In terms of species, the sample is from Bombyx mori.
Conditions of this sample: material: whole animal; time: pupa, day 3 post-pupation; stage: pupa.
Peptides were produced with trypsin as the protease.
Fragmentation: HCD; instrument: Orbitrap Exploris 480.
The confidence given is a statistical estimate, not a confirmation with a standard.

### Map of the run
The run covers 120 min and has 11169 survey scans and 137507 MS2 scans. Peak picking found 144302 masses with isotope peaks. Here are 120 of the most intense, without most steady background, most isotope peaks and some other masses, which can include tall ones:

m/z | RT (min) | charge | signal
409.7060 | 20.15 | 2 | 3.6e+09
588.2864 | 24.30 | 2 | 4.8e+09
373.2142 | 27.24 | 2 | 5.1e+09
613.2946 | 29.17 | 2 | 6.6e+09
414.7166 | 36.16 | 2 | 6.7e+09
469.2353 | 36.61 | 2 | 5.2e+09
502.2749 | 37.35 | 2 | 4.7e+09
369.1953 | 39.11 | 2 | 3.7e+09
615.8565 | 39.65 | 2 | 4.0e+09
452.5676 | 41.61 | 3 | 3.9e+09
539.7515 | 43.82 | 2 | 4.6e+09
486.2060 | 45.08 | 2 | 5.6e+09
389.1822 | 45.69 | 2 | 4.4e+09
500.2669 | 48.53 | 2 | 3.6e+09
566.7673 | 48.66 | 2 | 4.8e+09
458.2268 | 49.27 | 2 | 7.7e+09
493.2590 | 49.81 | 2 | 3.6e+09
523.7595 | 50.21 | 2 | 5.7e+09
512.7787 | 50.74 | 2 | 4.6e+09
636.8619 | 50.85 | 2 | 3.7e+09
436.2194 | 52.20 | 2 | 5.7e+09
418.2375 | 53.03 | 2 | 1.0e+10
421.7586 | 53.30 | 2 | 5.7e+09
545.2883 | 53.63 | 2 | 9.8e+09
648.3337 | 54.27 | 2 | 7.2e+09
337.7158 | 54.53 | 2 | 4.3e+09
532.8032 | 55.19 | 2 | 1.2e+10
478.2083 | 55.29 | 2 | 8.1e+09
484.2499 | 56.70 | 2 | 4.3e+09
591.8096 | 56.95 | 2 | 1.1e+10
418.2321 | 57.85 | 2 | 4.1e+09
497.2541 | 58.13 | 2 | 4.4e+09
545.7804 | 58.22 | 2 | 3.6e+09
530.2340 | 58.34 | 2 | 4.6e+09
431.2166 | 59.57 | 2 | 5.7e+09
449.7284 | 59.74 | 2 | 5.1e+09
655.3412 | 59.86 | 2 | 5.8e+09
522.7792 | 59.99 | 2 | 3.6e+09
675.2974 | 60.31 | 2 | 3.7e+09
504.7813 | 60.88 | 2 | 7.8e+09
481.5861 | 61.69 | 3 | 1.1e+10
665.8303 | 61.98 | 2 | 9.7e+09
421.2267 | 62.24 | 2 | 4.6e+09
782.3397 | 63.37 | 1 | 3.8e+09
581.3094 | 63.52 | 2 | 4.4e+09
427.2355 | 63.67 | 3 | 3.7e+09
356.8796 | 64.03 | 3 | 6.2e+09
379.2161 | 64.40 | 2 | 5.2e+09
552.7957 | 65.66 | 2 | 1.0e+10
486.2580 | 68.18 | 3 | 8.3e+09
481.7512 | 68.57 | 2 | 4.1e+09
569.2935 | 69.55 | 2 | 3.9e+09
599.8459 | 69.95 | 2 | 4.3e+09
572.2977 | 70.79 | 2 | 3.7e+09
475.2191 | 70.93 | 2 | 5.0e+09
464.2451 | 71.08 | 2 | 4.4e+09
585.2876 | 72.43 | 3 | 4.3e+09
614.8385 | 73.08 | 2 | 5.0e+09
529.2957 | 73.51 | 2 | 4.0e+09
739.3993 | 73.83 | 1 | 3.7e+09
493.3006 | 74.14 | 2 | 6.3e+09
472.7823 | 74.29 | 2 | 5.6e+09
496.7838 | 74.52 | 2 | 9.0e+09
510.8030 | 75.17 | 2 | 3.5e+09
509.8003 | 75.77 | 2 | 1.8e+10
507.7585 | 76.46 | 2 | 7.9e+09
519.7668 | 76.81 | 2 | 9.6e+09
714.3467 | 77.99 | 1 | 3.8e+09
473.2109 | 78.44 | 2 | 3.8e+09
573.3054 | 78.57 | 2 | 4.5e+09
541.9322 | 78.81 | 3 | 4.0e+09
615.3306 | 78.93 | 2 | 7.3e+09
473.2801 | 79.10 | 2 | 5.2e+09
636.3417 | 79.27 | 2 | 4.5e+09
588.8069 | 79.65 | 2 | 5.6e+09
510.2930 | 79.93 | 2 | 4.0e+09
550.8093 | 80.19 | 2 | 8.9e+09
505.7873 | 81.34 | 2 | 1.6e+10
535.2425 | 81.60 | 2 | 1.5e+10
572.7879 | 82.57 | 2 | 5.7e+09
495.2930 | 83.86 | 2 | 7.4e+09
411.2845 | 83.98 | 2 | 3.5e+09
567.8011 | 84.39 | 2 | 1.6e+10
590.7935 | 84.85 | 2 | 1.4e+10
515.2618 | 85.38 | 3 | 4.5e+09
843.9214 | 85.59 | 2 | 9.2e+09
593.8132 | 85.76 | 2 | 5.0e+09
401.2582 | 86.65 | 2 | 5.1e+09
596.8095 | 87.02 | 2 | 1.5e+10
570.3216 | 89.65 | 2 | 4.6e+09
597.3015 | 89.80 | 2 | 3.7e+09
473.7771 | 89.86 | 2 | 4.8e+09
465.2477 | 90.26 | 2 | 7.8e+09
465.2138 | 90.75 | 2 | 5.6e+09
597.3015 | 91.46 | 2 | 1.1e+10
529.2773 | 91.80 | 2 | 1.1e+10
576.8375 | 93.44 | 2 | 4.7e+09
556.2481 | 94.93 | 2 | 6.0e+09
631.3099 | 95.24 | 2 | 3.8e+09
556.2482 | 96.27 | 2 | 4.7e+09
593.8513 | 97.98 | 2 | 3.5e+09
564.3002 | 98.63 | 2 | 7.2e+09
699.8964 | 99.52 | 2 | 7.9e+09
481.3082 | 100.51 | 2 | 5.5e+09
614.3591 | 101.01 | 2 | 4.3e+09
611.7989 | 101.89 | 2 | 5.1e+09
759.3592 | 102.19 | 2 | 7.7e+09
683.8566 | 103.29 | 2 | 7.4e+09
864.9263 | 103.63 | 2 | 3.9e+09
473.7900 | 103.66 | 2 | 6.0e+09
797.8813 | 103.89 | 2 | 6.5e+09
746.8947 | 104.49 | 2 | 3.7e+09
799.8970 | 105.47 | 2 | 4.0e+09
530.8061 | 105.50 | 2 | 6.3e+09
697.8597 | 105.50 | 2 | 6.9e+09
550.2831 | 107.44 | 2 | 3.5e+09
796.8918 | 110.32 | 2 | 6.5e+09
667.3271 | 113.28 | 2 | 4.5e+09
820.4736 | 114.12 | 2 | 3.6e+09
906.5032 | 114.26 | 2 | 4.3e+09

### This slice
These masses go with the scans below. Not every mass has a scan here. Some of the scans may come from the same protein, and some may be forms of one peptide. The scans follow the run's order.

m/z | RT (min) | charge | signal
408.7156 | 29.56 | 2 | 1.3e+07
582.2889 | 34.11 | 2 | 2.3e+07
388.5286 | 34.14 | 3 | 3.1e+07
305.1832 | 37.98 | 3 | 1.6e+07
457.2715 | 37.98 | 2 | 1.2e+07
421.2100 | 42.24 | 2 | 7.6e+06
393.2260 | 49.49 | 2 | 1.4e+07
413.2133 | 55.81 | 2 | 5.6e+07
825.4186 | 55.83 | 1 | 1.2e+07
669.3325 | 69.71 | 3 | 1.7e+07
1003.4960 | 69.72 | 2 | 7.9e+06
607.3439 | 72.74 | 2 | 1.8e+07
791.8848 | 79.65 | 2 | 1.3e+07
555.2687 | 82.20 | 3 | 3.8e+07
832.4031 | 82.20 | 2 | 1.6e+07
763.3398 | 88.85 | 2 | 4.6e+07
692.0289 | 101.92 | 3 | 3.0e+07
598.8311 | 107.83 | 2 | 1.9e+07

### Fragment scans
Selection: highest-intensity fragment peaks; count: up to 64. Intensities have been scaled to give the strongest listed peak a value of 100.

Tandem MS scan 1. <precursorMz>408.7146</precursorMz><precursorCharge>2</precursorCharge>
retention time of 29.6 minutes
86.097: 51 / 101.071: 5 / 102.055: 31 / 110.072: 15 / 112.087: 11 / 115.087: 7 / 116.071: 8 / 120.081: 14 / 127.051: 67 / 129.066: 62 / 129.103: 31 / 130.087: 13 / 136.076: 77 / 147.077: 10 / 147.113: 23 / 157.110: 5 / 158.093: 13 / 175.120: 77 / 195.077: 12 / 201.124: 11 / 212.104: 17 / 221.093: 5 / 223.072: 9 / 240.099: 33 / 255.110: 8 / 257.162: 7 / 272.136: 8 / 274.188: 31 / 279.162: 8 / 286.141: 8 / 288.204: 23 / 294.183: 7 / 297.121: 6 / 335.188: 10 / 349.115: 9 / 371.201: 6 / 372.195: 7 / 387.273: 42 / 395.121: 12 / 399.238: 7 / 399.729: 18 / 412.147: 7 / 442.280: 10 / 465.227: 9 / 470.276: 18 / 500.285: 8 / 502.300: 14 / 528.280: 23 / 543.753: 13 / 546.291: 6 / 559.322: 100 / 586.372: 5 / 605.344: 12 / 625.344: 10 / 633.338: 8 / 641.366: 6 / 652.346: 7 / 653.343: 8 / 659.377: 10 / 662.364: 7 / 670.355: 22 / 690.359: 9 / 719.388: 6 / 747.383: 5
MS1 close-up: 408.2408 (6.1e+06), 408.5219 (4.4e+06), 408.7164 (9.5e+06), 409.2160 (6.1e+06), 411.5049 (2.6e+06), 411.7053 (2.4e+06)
Putative IDs:
- EQGDLVR (confidence 0.99)
Protein: Glycine--tRNA ligase (GlyRS, Q04451)
Fragment assignments: 86.097 immonium L/I; 101.071 immonium Q; 102.055 a1; 112.087 immonium R-NH3; 157.110 y1-H2O; 158.093 y1-NH3; 175.120 y1; 240.099 b2-H2O; 257.162 y2-NH3; 274.188 y2; 286.141 internal GDL; 297.121 b3-H2O; 335.188 y6-H2O²⁺; 387.273 y3; 412.147 b4-H2O; 502.300 y4; 559.322 y5; 670.355 y6-NH3

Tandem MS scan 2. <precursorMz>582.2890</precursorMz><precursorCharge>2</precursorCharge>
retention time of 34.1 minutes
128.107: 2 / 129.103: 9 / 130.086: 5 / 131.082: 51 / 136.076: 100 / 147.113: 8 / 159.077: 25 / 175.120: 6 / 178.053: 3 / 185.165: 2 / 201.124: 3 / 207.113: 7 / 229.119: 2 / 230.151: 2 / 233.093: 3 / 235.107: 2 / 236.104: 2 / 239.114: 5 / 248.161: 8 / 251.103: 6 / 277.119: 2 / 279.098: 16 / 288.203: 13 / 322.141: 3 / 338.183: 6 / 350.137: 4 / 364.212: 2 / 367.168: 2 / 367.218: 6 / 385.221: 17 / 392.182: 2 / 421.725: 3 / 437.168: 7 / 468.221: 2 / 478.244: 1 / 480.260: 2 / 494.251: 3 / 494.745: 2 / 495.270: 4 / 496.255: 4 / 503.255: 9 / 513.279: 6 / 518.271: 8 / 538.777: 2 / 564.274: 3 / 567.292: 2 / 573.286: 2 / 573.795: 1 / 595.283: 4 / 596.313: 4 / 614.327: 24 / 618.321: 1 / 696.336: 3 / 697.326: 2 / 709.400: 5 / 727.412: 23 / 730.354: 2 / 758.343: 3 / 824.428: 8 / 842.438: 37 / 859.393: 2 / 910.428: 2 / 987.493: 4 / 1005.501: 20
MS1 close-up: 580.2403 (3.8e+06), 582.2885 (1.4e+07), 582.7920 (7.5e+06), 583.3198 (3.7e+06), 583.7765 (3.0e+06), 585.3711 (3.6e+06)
Putative IDs:
- SAYDLTQHTK (confidence 0.99)
Protein: Glycine--tRNA ligase (GlyRS, Q04451)
Fragment assignments: 129.103 y1-H2O; 130.086 y1-NH3; 131.082 a2; 136.076 immonium Y; 147.113 y1; 159.077 b2; 201.124 internal DL-CO; 207.113 internal AY-CO; 229.119 internal DL; 230.151 y2-H2O; 235.107 internal AY; 239.114 internal HT; 248.161 y2; 251.103 internal YD-CO; 279.098 internal YD; 322.141 b3; 350.137 internal AYD; 364.212 y6²⁺; 385.221 y3; 392.182 internal YDL; 421.725 y7²⁺; 437.168 b4; 468.221 internal TQHT; 480.260 internal LTQH; 494.251 y8-H2O²⁺; 494.745 y8-NH3²⁺; 495.270 y4-H2O; 496.255 y4-NH3; 503.255 y8²⁺; 513.279 y4; 538.777 y9²⁺; 573.286 precursor-H2O²⁺; 596.313 y5-H2O; 614.327 y5; 709.400 y6-H2O; 727.412 y6; 824.428 y7-H2O; 842.438 y7; 987.493 y8-H2O; 1005.501 y8

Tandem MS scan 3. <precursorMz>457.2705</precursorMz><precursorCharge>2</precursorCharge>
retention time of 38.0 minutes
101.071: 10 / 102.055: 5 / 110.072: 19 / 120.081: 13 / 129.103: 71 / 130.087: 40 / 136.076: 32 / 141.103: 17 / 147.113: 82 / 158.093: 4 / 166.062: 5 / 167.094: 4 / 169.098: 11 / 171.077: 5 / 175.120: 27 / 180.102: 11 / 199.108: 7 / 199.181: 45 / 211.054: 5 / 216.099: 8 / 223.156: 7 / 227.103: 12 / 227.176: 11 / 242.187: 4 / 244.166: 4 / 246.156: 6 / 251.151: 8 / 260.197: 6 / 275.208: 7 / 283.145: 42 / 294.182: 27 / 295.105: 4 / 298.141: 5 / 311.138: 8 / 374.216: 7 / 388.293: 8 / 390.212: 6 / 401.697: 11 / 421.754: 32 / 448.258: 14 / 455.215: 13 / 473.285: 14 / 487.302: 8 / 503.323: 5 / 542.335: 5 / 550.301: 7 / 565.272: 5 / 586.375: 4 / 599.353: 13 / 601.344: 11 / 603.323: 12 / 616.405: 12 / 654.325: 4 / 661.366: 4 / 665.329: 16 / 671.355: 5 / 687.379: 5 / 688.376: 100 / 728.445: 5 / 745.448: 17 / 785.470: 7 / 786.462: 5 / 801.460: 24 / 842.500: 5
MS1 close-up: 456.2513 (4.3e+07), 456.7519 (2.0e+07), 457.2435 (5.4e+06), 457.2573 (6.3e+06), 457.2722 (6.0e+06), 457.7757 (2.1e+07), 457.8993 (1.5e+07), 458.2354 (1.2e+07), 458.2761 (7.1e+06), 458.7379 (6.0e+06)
Putative IDs:
- APEIDIKK (confidence 0.99)
Protein: Glycine--tRNA ligase (GlyRS, Q04451)
Fragment assignments: 102.055 immonium E; 129.103 y1-H2O; 130.087 y1-NH3; 141.103 a2; 147.113 y1; 169.098 b2; 275.208 y2; 298.141 b3; 388.293 y3; 421.754 y7²⁺; 455.215 internal PEID; 503.323 y4; 616.405 y5; 745.448 y6; 842.500 y7

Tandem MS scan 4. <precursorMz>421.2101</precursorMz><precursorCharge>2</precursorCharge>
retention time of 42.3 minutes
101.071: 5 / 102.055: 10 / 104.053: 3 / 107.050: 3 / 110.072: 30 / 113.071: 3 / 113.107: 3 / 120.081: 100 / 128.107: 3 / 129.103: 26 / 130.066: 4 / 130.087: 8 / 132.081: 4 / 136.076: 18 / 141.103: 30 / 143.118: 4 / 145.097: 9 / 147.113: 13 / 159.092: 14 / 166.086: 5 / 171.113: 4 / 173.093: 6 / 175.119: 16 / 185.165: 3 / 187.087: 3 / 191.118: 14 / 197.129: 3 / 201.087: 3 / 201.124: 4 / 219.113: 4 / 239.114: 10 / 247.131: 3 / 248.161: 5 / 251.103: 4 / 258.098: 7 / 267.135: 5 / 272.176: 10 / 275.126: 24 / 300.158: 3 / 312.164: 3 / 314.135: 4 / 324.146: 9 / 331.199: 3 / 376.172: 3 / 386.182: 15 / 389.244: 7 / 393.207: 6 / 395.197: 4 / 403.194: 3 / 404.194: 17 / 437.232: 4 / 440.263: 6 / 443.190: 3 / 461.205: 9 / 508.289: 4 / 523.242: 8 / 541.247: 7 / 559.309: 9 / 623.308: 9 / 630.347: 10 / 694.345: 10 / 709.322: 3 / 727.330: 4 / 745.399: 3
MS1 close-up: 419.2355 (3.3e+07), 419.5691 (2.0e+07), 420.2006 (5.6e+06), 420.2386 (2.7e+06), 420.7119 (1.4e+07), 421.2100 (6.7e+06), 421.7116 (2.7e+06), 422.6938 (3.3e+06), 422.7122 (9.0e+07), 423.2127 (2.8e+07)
Putative IDs:
- FADLM[Oxidation]TK (confidence 0.99)
Protein: Glycine--tRNA ligase (GlyRS, Q04451)
Fragment assignments: 104.053 immonium M; 120.081 immonium F; 129.103 y1-H2O; 130.087 y1-NH3; 147.113 y1; 191.118 a2; 219.113 b2; 248.161 y2; 300.158 internal ADL; 331.199 y3-CH4SO; 395.197 y3; 559.309 y5-CH4SO; 623.308 y5; 630.347 y6-CH4SO; 694.345 y6

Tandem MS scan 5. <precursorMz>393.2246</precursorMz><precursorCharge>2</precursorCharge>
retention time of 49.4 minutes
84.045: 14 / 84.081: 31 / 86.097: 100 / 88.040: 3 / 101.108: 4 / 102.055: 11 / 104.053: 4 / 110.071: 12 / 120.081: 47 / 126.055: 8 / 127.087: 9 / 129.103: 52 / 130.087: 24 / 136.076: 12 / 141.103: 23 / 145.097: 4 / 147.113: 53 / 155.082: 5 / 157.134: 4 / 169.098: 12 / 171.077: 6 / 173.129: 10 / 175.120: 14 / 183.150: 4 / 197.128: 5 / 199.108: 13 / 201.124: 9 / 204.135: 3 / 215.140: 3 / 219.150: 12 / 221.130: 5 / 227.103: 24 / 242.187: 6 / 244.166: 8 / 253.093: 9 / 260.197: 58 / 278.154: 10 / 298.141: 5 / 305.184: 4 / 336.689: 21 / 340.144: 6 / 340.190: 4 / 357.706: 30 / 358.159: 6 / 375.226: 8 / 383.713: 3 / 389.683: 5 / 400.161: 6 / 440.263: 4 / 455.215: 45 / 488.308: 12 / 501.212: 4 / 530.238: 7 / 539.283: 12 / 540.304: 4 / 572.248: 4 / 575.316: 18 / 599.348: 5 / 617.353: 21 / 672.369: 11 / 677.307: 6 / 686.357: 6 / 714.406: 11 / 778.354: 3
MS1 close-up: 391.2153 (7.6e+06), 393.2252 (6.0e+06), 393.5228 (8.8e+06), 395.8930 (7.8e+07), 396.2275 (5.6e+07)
Compared with scan 3, this peptide measures about 128.09 Da lighter. The peaks in common include that scan's b2, b3 and y1. Shifted by that mass: scan 3's y3 to 260.197 (y2 here), y4 to 375.226 (y3 here), y5 to 488.308 (y4 here), y6 to 617.353 (y5 here), y7 to 714.406 (y6 here).
Putative IDs:
- APEIDIK (confidence 0.99)
Protein: Glycine--tRNA ligase (GlyRS, Q04451)
Fragment assignments: 84.045 immonium E-H2O; 84.081 immonium K-NH3; 86.097 immonium L/I; 88.040 immonium D; 101.108 immonium K; 102.055 immonium E; 129.103 y1-H2O; 130.087 y1-NH3; 141.103 a2; 147.113 y1; 169.098 b2; 199.108 internal PE-CO; 227.103 internal PE; 242.187 y2-H2O; 260.197 y2; 298.141 b3; 340.190 internal PEI; 357.706 y6²⁺; 358.159 internal EID; 375.226 y3; 455.215 internal PEID; 488.308 y4; 617.353 y5; 714.406 y6

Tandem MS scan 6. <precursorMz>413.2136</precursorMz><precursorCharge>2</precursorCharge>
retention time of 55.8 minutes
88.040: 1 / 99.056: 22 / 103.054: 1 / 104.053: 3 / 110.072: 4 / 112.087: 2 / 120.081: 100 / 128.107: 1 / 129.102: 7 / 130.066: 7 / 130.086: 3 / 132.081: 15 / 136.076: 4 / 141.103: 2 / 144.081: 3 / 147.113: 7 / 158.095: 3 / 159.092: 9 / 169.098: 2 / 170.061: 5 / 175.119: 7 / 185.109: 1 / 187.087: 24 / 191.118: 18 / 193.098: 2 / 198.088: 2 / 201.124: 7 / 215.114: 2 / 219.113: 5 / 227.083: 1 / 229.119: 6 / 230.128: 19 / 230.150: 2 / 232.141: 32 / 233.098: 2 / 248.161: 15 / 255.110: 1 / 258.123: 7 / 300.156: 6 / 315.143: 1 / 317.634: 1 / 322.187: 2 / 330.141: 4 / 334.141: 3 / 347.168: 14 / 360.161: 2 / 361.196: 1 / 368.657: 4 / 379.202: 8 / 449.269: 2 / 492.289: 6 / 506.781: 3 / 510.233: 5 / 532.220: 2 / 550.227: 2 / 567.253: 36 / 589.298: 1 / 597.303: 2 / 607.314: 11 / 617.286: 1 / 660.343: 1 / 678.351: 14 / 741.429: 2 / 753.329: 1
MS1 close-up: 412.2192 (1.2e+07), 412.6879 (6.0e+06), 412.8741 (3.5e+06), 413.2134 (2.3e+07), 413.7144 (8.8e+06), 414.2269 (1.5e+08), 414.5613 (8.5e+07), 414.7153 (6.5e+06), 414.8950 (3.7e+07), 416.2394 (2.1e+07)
Against scan 4, the neutral mass is about 15.99 Da lighter. The peaks in common include scan 4's b2, y1 and y2. Moved by the same mass: that scan's y3 to 379.202, y5 to 607.314, y6 to 678.351.
Putative IDs:
- FADLMTK (confidence 0.99)
Protein: Glycine--tRNA ligase (GlyRS, Q04451)
Fragment assignments: 88.040 immonium D; 104.053 immonium M; 120.081 immonium F; 129.102 y1-H2O; 130.086 y1-NH3; 147.113 y1; 191.118 a2; 201.124 internal DL-CO; 219.113 b2; 229.119 internal DL; 230.150 y2-H2O; 233.098 internal MT; 248.161 y2; 300.156 internal ADL; 334.141 b3; 360.161 internal DLM; 379.202 y3; 492.289 y4; 589.298 y5-H2O; 607.314 y5; 660.343 y6-H2O; 678.351 y6

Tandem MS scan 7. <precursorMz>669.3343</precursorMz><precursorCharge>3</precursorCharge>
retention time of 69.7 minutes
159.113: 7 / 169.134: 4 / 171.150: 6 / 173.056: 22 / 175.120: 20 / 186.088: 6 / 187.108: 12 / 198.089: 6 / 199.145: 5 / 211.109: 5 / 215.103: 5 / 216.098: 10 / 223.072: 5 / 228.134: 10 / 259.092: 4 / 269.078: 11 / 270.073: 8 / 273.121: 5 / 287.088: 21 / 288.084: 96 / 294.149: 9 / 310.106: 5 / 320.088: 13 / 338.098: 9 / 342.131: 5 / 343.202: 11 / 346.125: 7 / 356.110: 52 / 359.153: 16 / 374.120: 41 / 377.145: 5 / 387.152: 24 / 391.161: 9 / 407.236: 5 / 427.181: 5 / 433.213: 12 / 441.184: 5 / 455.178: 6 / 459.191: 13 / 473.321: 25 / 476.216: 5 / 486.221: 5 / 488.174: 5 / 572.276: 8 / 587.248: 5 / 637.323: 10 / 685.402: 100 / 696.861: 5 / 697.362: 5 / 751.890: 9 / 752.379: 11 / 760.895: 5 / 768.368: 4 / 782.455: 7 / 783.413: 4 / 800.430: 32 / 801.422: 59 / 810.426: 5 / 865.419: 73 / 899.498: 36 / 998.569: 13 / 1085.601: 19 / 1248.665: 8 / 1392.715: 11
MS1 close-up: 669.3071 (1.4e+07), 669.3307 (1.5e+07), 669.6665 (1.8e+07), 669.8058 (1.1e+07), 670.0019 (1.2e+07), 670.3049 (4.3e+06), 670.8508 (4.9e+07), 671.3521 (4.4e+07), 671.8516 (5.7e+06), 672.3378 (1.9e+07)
Putative IDs:
- DGDVVQGSYSVVDPDGIKR (confidence 0.99)
Protein: Putative cuticle protein (BmorCPR67, C0H6Q9)
Fragment assignments: 159.113 internal SV-CO; 171.150 internal VV-CO; 173.056 b2; 175.120 y1; 186.088 internal QG; 187.108 internal SV; 199.145 internal VV; 215.103 internal DV; 228.134 internal VQ; 270.073 b3-H2O; 273.121 internal QGS; 288.084 b3; 343.202 y6²⁺; 387.152 b4; 427.181 internal VDPD; 473.321 y4; 486.221 b5; 685.402 y6; 696.861 y13²⁺; 697.362 y13²⁺ M+1; 751.890 y14-H2O²⁺; 752.379 y14-NH3²⁺; 760.895 y14²⁺; 800.430 y7; 801.422 y15-H2O²⁺; 810.426 y15²⁺; 899.498 y8; 998.569 y9; 1085.601 y10; 1248.665 y11; 1392.715 y13

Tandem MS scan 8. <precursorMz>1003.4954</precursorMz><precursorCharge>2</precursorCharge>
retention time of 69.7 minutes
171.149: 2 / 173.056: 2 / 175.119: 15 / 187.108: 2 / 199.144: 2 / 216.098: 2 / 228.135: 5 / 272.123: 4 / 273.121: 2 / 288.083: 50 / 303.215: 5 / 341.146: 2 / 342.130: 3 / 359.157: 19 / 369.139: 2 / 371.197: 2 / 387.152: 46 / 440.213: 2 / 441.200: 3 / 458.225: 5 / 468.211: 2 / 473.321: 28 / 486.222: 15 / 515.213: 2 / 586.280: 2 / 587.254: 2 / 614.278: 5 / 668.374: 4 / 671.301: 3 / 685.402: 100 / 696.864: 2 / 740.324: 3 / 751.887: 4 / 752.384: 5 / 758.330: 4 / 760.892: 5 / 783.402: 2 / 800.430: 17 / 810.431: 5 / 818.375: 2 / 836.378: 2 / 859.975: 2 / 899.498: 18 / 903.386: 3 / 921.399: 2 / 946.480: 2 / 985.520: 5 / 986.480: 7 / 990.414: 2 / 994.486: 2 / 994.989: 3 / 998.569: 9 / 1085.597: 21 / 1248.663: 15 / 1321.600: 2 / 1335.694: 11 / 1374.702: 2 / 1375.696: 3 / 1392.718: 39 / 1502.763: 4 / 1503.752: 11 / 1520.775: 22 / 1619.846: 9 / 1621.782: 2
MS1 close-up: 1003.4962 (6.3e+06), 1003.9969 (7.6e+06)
The same neutral mass as scan 7, in a different charge state and at about the same time. The peaks in common include that scan's y8, y9, y10, y11, y13, y13²⁺, y14²⁺ and y15²⁺.
Putative IDs:
- DGDVVQGSYSVVDPDGIKR (confidence 0.99)
Protein: Putative cuticle protein (BmorCPR67, C0H6Q9)
Fragment assignments: 171.149 internal VV-CO; 173.056 b2; 175.119 y1; 187.108 internal SV; 199.144 internal VV; 228.135 internal VQ; 272.123 internal GDV; 273.121 internal QGS; 288.083 b3; 303.215 y2; 359.157 a4; 369.139 b4-H2O; 371.197 internal GDVV; 387.152 b4; 458.225 a5; 468.211 b5-H2O; 473.321 y4; 486.222 b5; 614.278 b6; 668.374 y6-NH3; 671.301 b7; 685.402 y6; 696.864 y13²⁺; 740.324 b8-H2O; 751.887 y14-H2O²⁺; 752.384 y14-NH3²⁺; 758.330 b8; 760.892 y14²⁺; 783.402 y7-NH3; 800.430 y7; 810.431 y15²⁺; 899.498 y8; 903.386 b9-H2O; 921.399 b9; 990.414 b10-H2O; 994.486 precursor-H2O²⁺; 994.989 precursor-NH3²⁺; 998.569 y9; 1085.597 y10; 1248.663 y11; 1321.600 b13; 1335.694 y12; 1374.702 y13-H2O; 1375.696 y13-NH3; 1392.718 y13; 1502.763 y14-H2O; 1503.752 y14-NH3; 1520.775 y14; 1619.846 y15

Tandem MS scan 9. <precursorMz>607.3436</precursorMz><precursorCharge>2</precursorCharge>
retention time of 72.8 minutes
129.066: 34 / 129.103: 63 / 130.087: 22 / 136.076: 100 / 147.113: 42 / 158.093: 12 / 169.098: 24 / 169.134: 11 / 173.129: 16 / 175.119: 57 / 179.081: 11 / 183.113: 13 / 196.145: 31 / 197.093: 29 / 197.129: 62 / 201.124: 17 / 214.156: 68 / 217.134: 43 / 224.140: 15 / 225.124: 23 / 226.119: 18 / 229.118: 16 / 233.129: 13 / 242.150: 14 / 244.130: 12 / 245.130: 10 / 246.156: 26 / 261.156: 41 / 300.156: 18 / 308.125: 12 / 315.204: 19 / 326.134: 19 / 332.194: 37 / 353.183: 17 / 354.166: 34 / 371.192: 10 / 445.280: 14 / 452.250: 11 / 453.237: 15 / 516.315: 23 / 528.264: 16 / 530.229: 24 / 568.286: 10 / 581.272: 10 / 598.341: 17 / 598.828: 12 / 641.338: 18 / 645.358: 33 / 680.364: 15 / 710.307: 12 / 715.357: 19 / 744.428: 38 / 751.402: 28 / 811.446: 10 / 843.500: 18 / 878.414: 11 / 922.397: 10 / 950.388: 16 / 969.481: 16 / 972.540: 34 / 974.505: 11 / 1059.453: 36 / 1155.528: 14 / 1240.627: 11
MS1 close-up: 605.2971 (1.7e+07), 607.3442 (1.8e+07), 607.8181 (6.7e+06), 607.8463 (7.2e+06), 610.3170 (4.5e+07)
Putative IDs:
- QIEVVEAIANK (confidence 0.99)
Protein: a variant or close relative of Glycine--tRNA ligase (GlyRS, Q04451)
Fragment assignments: 129.103 y1-H2O; 130.087 y1-NH3; 147.113 y1; 214.156 a2; 224.140 b2-H2O; 225.124 b2-NH3; 242.150 b2; 244.130 y2-NH3; 261.156 y2; 300.156 internal VEA; 332.194 y3; 353.183 b3-H2O; 354.166 b3-NH3; 371.192 b3; 445.280 y4; 452.250 b4-H2O; 453.237 b4-NH3; 516.315 y5; 598.341 precursor-H2O²⁺; 598.828 precursor-NH3²⁺; 645.358 y6; 680.364 b6-H2O; 744.428 y7; 751.402 b7-H2O; 843.500 y8; 972.540 y9

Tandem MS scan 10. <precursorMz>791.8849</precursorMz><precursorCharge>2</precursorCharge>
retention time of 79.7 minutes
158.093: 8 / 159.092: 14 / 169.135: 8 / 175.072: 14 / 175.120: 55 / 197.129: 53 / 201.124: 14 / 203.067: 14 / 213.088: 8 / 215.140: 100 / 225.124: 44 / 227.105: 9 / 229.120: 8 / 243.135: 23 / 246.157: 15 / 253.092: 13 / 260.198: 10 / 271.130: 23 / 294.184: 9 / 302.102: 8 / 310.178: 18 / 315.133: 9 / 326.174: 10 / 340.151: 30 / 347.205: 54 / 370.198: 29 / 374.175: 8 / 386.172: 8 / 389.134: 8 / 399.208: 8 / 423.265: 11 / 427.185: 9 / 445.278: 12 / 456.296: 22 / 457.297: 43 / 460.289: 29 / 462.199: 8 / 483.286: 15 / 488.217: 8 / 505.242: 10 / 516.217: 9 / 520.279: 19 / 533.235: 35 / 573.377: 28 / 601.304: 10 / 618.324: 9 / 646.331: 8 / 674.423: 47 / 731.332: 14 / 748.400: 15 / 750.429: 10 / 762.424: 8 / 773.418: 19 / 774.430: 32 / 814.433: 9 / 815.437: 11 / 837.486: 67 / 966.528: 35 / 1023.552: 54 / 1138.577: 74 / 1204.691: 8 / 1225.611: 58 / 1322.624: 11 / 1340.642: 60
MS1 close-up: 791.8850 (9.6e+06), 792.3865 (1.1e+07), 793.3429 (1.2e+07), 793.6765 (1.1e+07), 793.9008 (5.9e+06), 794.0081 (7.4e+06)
Putative IDs:
- ELDSN[Deamidated]GEYTLITAR (confidence 0.99)
Protein: Glycine--tRNA ligase (GlyRS, Q04451)
Fragment assignments: 158.093 y1-NH3; 175.072 internal DS-CO; 175.120 y1; 201.124 internal LD-CO; 203.067 internal DS; 215.140 a2; 225.124 b2-H2O; 229.120 internal LD; 243.135 b2; 246.157 y2; 302.102 internal N[Deamidated]GE; 340.151 b3-H2O; 347.205 y3; 389.134 internal SN[Deamidated]GE; 427.185 b4-H2O; 460.289 y4; 573.377 y5; 674.423 y6; 837.486 y7; 966.528 y8; 1023.552 y9; 1138.577 y10; 1225.611 y11; 1322.624 y12-H2O; 1340.642 y12

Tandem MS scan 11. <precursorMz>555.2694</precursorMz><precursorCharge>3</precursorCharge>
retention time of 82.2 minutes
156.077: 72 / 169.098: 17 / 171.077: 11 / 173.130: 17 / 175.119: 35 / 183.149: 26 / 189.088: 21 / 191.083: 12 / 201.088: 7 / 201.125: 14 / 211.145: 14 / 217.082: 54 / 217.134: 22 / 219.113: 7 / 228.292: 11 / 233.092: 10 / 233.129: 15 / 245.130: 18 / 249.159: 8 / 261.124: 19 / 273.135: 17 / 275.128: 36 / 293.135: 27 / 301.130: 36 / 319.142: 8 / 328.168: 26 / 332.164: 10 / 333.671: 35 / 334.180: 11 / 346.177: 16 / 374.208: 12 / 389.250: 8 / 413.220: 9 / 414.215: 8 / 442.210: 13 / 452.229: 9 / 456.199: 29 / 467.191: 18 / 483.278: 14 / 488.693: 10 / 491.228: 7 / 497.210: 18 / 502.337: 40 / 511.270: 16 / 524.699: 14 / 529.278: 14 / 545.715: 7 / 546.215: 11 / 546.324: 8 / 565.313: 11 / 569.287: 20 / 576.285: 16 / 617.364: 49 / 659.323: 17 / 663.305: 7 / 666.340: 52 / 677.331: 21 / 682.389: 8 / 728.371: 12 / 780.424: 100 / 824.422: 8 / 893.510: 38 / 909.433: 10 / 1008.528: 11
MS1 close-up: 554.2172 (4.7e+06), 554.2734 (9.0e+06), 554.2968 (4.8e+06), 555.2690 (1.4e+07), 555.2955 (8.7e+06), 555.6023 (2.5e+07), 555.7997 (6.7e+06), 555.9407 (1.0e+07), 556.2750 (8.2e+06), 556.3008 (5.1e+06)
Putative IDs:
- YPAPFTYSAPIYHH (confidence 0.99)
Protein: Putative cuticle protein (BmorCPR67, C0H6Q9)
Fragment assignments: 156.077 y1; 233.129 a2; 261.124 b2; 275.128 y2-H2O; 293.135 y2; 328.168 internal PFT-H2O; 332.164 b3; 333.671 y5²⁺; 346.177 internal PFT; 374.208 internal PIY; 413.220 internal PAPF; 414.215 internal IYH; 456.199 y3; 511.270 internal PIYH; 569.287 y4; 576.285 b5; 659.323 b6-H2O; 666.340 y5; 677.331 b6
Likely co-fragmented peptide: TDIYDITIR (2+), giving 175.119 y1; 217.082 b2; 389.250 y3; 502.337 y4; 617.364 y5; 780.424 y6; 893.510 y7

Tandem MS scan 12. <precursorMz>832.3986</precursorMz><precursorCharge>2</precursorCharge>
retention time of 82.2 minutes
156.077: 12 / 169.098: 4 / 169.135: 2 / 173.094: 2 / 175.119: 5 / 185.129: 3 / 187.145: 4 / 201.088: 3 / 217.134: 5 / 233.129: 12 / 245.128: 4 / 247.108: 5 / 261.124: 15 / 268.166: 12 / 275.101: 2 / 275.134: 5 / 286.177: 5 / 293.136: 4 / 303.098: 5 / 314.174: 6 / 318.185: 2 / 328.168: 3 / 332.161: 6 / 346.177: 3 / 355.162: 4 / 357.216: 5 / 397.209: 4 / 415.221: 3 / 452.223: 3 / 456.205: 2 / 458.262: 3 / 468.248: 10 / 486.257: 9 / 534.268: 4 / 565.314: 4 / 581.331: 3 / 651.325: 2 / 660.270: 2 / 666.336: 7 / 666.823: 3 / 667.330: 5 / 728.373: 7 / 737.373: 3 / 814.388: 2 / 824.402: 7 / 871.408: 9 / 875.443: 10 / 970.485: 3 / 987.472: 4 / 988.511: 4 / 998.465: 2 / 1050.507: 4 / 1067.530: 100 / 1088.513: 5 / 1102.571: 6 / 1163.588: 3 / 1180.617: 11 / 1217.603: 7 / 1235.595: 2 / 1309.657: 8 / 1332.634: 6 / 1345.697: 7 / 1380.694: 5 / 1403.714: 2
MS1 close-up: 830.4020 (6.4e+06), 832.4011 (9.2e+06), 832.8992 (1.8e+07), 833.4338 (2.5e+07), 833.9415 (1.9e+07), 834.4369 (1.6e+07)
The same neutral mass as scan 11, in a different charge state and at about the same time. The peaks in common include that scan's b2, b3, y1, y2, y3 and y5.
Putative IDs:
- YPAPFTYSAPIYHH (confidence 0.99)
Protein: Putative cuticle protein (BmorCPR67, C0H6Q9)
Fragment assignments: 156.077 y1; 233.129 a2; 261.124 b2; 293.136 y2; 328.168 internal PFT-H2O; 332.161 b3; 346.177 internal PFT; 456.205 y3; 666.336 y5; 666.823 y11²⁺; 667.330 y11²⁺ M+1; 737.373 y6; 824.402 y7; 987.472 y8; 998.465 b9; 1088.513 y9; 1235.595 y10; 1332.634 y11

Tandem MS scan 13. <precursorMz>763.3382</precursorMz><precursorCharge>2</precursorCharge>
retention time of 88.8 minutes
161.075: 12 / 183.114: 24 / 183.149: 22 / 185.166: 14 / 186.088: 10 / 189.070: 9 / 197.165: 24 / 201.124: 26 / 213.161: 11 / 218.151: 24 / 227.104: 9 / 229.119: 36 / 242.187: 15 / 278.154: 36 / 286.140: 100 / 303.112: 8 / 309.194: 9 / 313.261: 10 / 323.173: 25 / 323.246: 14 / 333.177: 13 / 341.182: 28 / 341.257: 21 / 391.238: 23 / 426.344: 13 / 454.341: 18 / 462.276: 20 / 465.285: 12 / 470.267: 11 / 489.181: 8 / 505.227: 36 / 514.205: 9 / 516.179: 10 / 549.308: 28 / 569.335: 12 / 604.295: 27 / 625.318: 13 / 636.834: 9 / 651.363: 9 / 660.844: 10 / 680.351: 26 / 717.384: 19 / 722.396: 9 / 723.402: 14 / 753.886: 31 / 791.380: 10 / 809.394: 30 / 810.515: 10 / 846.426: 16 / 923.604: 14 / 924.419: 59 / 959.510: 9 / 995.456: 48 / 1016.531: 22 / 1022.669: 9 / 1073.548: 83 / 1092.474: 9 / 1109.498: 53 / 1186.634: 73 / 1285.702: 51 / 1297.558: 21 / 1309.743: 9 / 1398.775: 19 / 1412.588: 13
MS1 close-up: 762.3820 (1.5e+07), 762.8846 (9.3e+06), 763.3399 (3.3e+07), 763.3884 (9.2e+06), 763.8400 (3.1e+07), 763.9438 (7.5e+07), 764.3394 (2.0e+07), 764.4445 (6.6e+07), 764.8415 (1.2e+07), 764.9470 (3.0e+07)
Putative IDs:
- LDGMNADEMSALMK (confidence 0.99)
Protein: Glycine--tRNA ligase (GlyRS, Q04451)
Fragment assignments: 201.124 a2; 229.119 b2; 278.154 y2; 286.140 b3; 303.112 internal GMN; 391.238 y3; 462.276 y4; 549.308 y5; 680.351 y6; 791.380 y7-H2O; 809.394 y7; 924.419 y8; 995.456 y9; 1092.474 y10-NH3; 1109.498 y10; 1297.558 y12; 1412.588 y13

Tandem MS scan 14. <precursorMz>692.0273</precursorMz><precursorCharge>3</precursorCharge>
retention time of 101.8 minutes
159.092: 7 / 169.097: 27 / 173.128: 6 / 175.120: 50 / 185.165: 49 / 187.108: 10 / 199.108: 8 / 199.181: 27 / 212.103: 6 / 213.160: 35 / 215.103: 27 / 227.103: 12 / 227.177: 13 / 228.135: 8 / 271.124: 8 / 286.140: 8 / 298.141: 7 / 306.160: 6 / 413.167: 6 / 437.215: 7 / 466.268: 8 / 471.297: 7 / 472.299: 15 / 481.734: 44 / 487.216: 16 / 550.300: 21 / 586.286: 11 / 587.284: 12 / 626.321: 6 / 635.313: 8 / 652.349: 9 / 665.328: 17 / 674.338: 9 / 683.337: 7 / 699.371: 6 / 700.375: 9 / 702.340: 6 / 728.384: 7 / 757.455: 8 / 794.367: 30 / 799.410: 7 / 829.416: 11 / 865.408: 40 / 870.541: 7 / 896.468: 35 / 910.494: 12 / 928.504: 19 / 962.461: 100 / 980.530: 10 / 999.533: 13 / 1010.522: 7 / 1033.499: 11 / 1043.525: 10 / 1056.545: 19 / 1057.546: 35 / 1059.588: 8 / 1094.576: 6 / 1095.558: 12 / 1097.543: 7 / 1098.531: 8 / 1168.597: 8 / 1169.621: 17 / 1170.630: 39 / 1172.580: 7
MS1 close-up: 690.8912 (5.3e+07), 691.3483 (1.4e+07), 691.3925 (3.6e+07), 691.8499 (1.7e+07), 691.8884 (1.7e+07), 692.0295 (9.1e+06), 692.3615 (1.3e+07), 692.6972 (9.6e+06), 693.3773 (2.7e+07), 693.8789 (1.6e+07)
Putative IDs:
- ILEDKELSLAPAEDLFDR (confidence 0.99)
Protein: Glycine--tRNA ligase (GlyRS, Q04451)
Fragment assignments: 175.120 y1; 199.181 a2; 227.177 b2; 298.141 internal PAE; 413.167 internal PAED; 437.215 y3; 481.734 y8²⁺; 550.300 y4; 665.328 y5; 728.384 b6; 794.367 y6; 865.408 y7; 910.494 b8-H2O; 928.504 b8; 962.461 y8; 1033.499 y9
Likely co-fragmented peptide: VDASNPFWTAFK (2+), giving 215.103 b2; 286.140 b3; 466.268 y4; 487.216 b5; 652.349 y5; 896.468 y7; 1097.543 y9

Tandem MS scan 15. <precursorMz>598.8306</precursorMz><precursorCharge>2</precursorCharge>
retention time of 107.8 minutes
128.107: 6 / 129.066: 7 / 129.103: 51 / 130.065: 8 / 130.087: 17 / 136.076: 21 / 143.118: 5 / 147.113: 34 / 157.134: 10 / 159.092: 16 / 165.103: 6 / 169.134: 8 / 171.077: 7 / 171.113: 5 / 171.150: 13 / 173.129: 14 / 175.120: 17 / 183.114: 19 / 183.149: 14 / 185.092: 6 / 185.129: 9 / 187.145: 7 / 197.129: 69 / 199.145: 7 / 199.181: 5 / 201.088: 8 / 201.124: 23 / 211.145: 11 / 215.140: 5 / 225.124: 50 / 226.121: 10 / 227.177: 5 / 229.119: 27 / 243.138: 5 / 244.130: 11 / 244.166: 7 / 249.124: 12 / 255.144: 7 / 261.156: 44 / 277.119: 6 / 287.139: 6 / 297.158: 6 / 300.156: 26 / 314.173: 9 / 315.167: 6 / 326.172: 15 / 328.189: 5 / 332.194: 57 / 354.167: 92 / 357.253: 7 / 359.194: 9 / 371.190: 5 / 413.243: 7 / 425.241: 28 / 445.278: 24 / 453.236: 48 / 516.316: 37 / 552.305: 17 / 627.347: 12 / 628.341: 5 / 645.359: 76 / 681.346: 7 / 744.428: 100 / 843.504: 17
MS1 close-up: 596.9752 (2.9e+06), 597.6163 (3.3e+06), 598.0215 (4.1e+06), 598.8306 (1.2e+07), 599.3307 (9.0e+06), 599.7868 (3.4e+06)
Against scan 9, this peptide measures about 17.03 Da lighter. The peaks in common include that scan's y1, y2, y3, y4, y5, y6 and y7. Moved by the same mass: that scan's b2 to 225.124, b3 to 354.167.
Putative IDs:
- [Gln->pyro-Glu]-QIEVVEAIANK (confidence 0.99)
Protein: a variant or close relative of Glycine--tRNA ligase (GlyRS, Q04451)
Fragment assignments: 129.103 y1-H2O; 130.087 y1-NH3; 147.113 y1; 157.134 internal AI-CO; 171.150 internal VV-CO; 185.129 internal AI; 197.129 a2; 199.145 internal VV; 201.088 internal EA; 201.124 internal EV-CO; 225.124 b2; 229.119 internal EV; 244.130 y2-NH3; 261.156 y2; 300.156 internal VEA; 314.173 internal EAI; 315.167 y3-NH3; 326.172 a3; 328.189 internal EVV; 332.194 y3; 354.167 b3; 413.243 y8-H2O²⁺; 425.241 a4; 445.278 y4; 453.236 b4; 516.316 y5; 552.305 b5; 627.347 y6-H2O; 645.359 y6; 681.346 b6; 744.428 y7

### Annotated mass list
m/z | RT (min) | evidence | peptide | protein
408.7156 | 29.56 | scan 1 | EQGDLVR | GlyRS
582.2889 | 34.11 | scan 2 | SAYDLTQHTK | GlyRS
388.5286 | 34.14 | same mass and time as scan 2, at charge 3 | SAYDLTQHTK | GlyRS
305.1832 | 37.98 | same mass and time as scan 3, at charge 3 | APEIDIKK | GlyRS
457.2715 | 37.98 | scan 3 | APEIDIKK | GlyRS
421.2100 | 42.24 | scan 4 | FADLM[Oxidation]TK | GlyRS
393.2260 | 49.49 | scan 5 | APEIDIK | GlyRS
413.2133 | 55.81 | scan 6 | FADLMTK | GlyRS
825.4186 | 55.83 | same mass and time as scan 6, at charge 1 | FADLMTK | GlyRS
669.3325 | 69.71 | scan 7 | DGDVVQGSYSVVDPDGIKR | BmorCPR67
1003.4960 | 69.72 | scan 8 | DGDVVQGSYSVVDPDGIKR | BmorCPR67
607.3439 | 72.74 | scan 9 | QIEVVEAIANK | a variant or close relative of GlyRS
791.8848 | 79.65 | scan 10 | ELDSN[Deamidated]GEYTLITAR | GlyRS
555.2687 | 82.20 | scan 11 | YPAPFTYSAPIYHH | BmorCPR67
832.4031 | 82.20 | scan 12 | YPAPFTYSAPIYHH | BmorCPR67
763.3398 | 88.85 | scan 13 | LDGMNADEMSALMK | GlyRS
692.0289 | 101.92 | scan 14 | ILEDKELSLAPAEDLFDR | GlyRS
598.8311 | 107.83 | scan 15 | [Gln->pyro-Glu]-QIEVVEAIANK | a variant or close relative of GlyRS

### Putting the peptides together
- Scans 1, 2, 3, 4, 5, 6, 9, 10, 13, 14 and 15: 9 peptides of Glycine--tRNA ligase (GlyRS, Q04451) or of its close relatives.
- Scans 7, 8, 11 and 12: 2 peptides of Putative cuticle protein (BmorCPR67, C0H6Q9). These scans cover residues 79-97 and 165-178 of its 178 residues.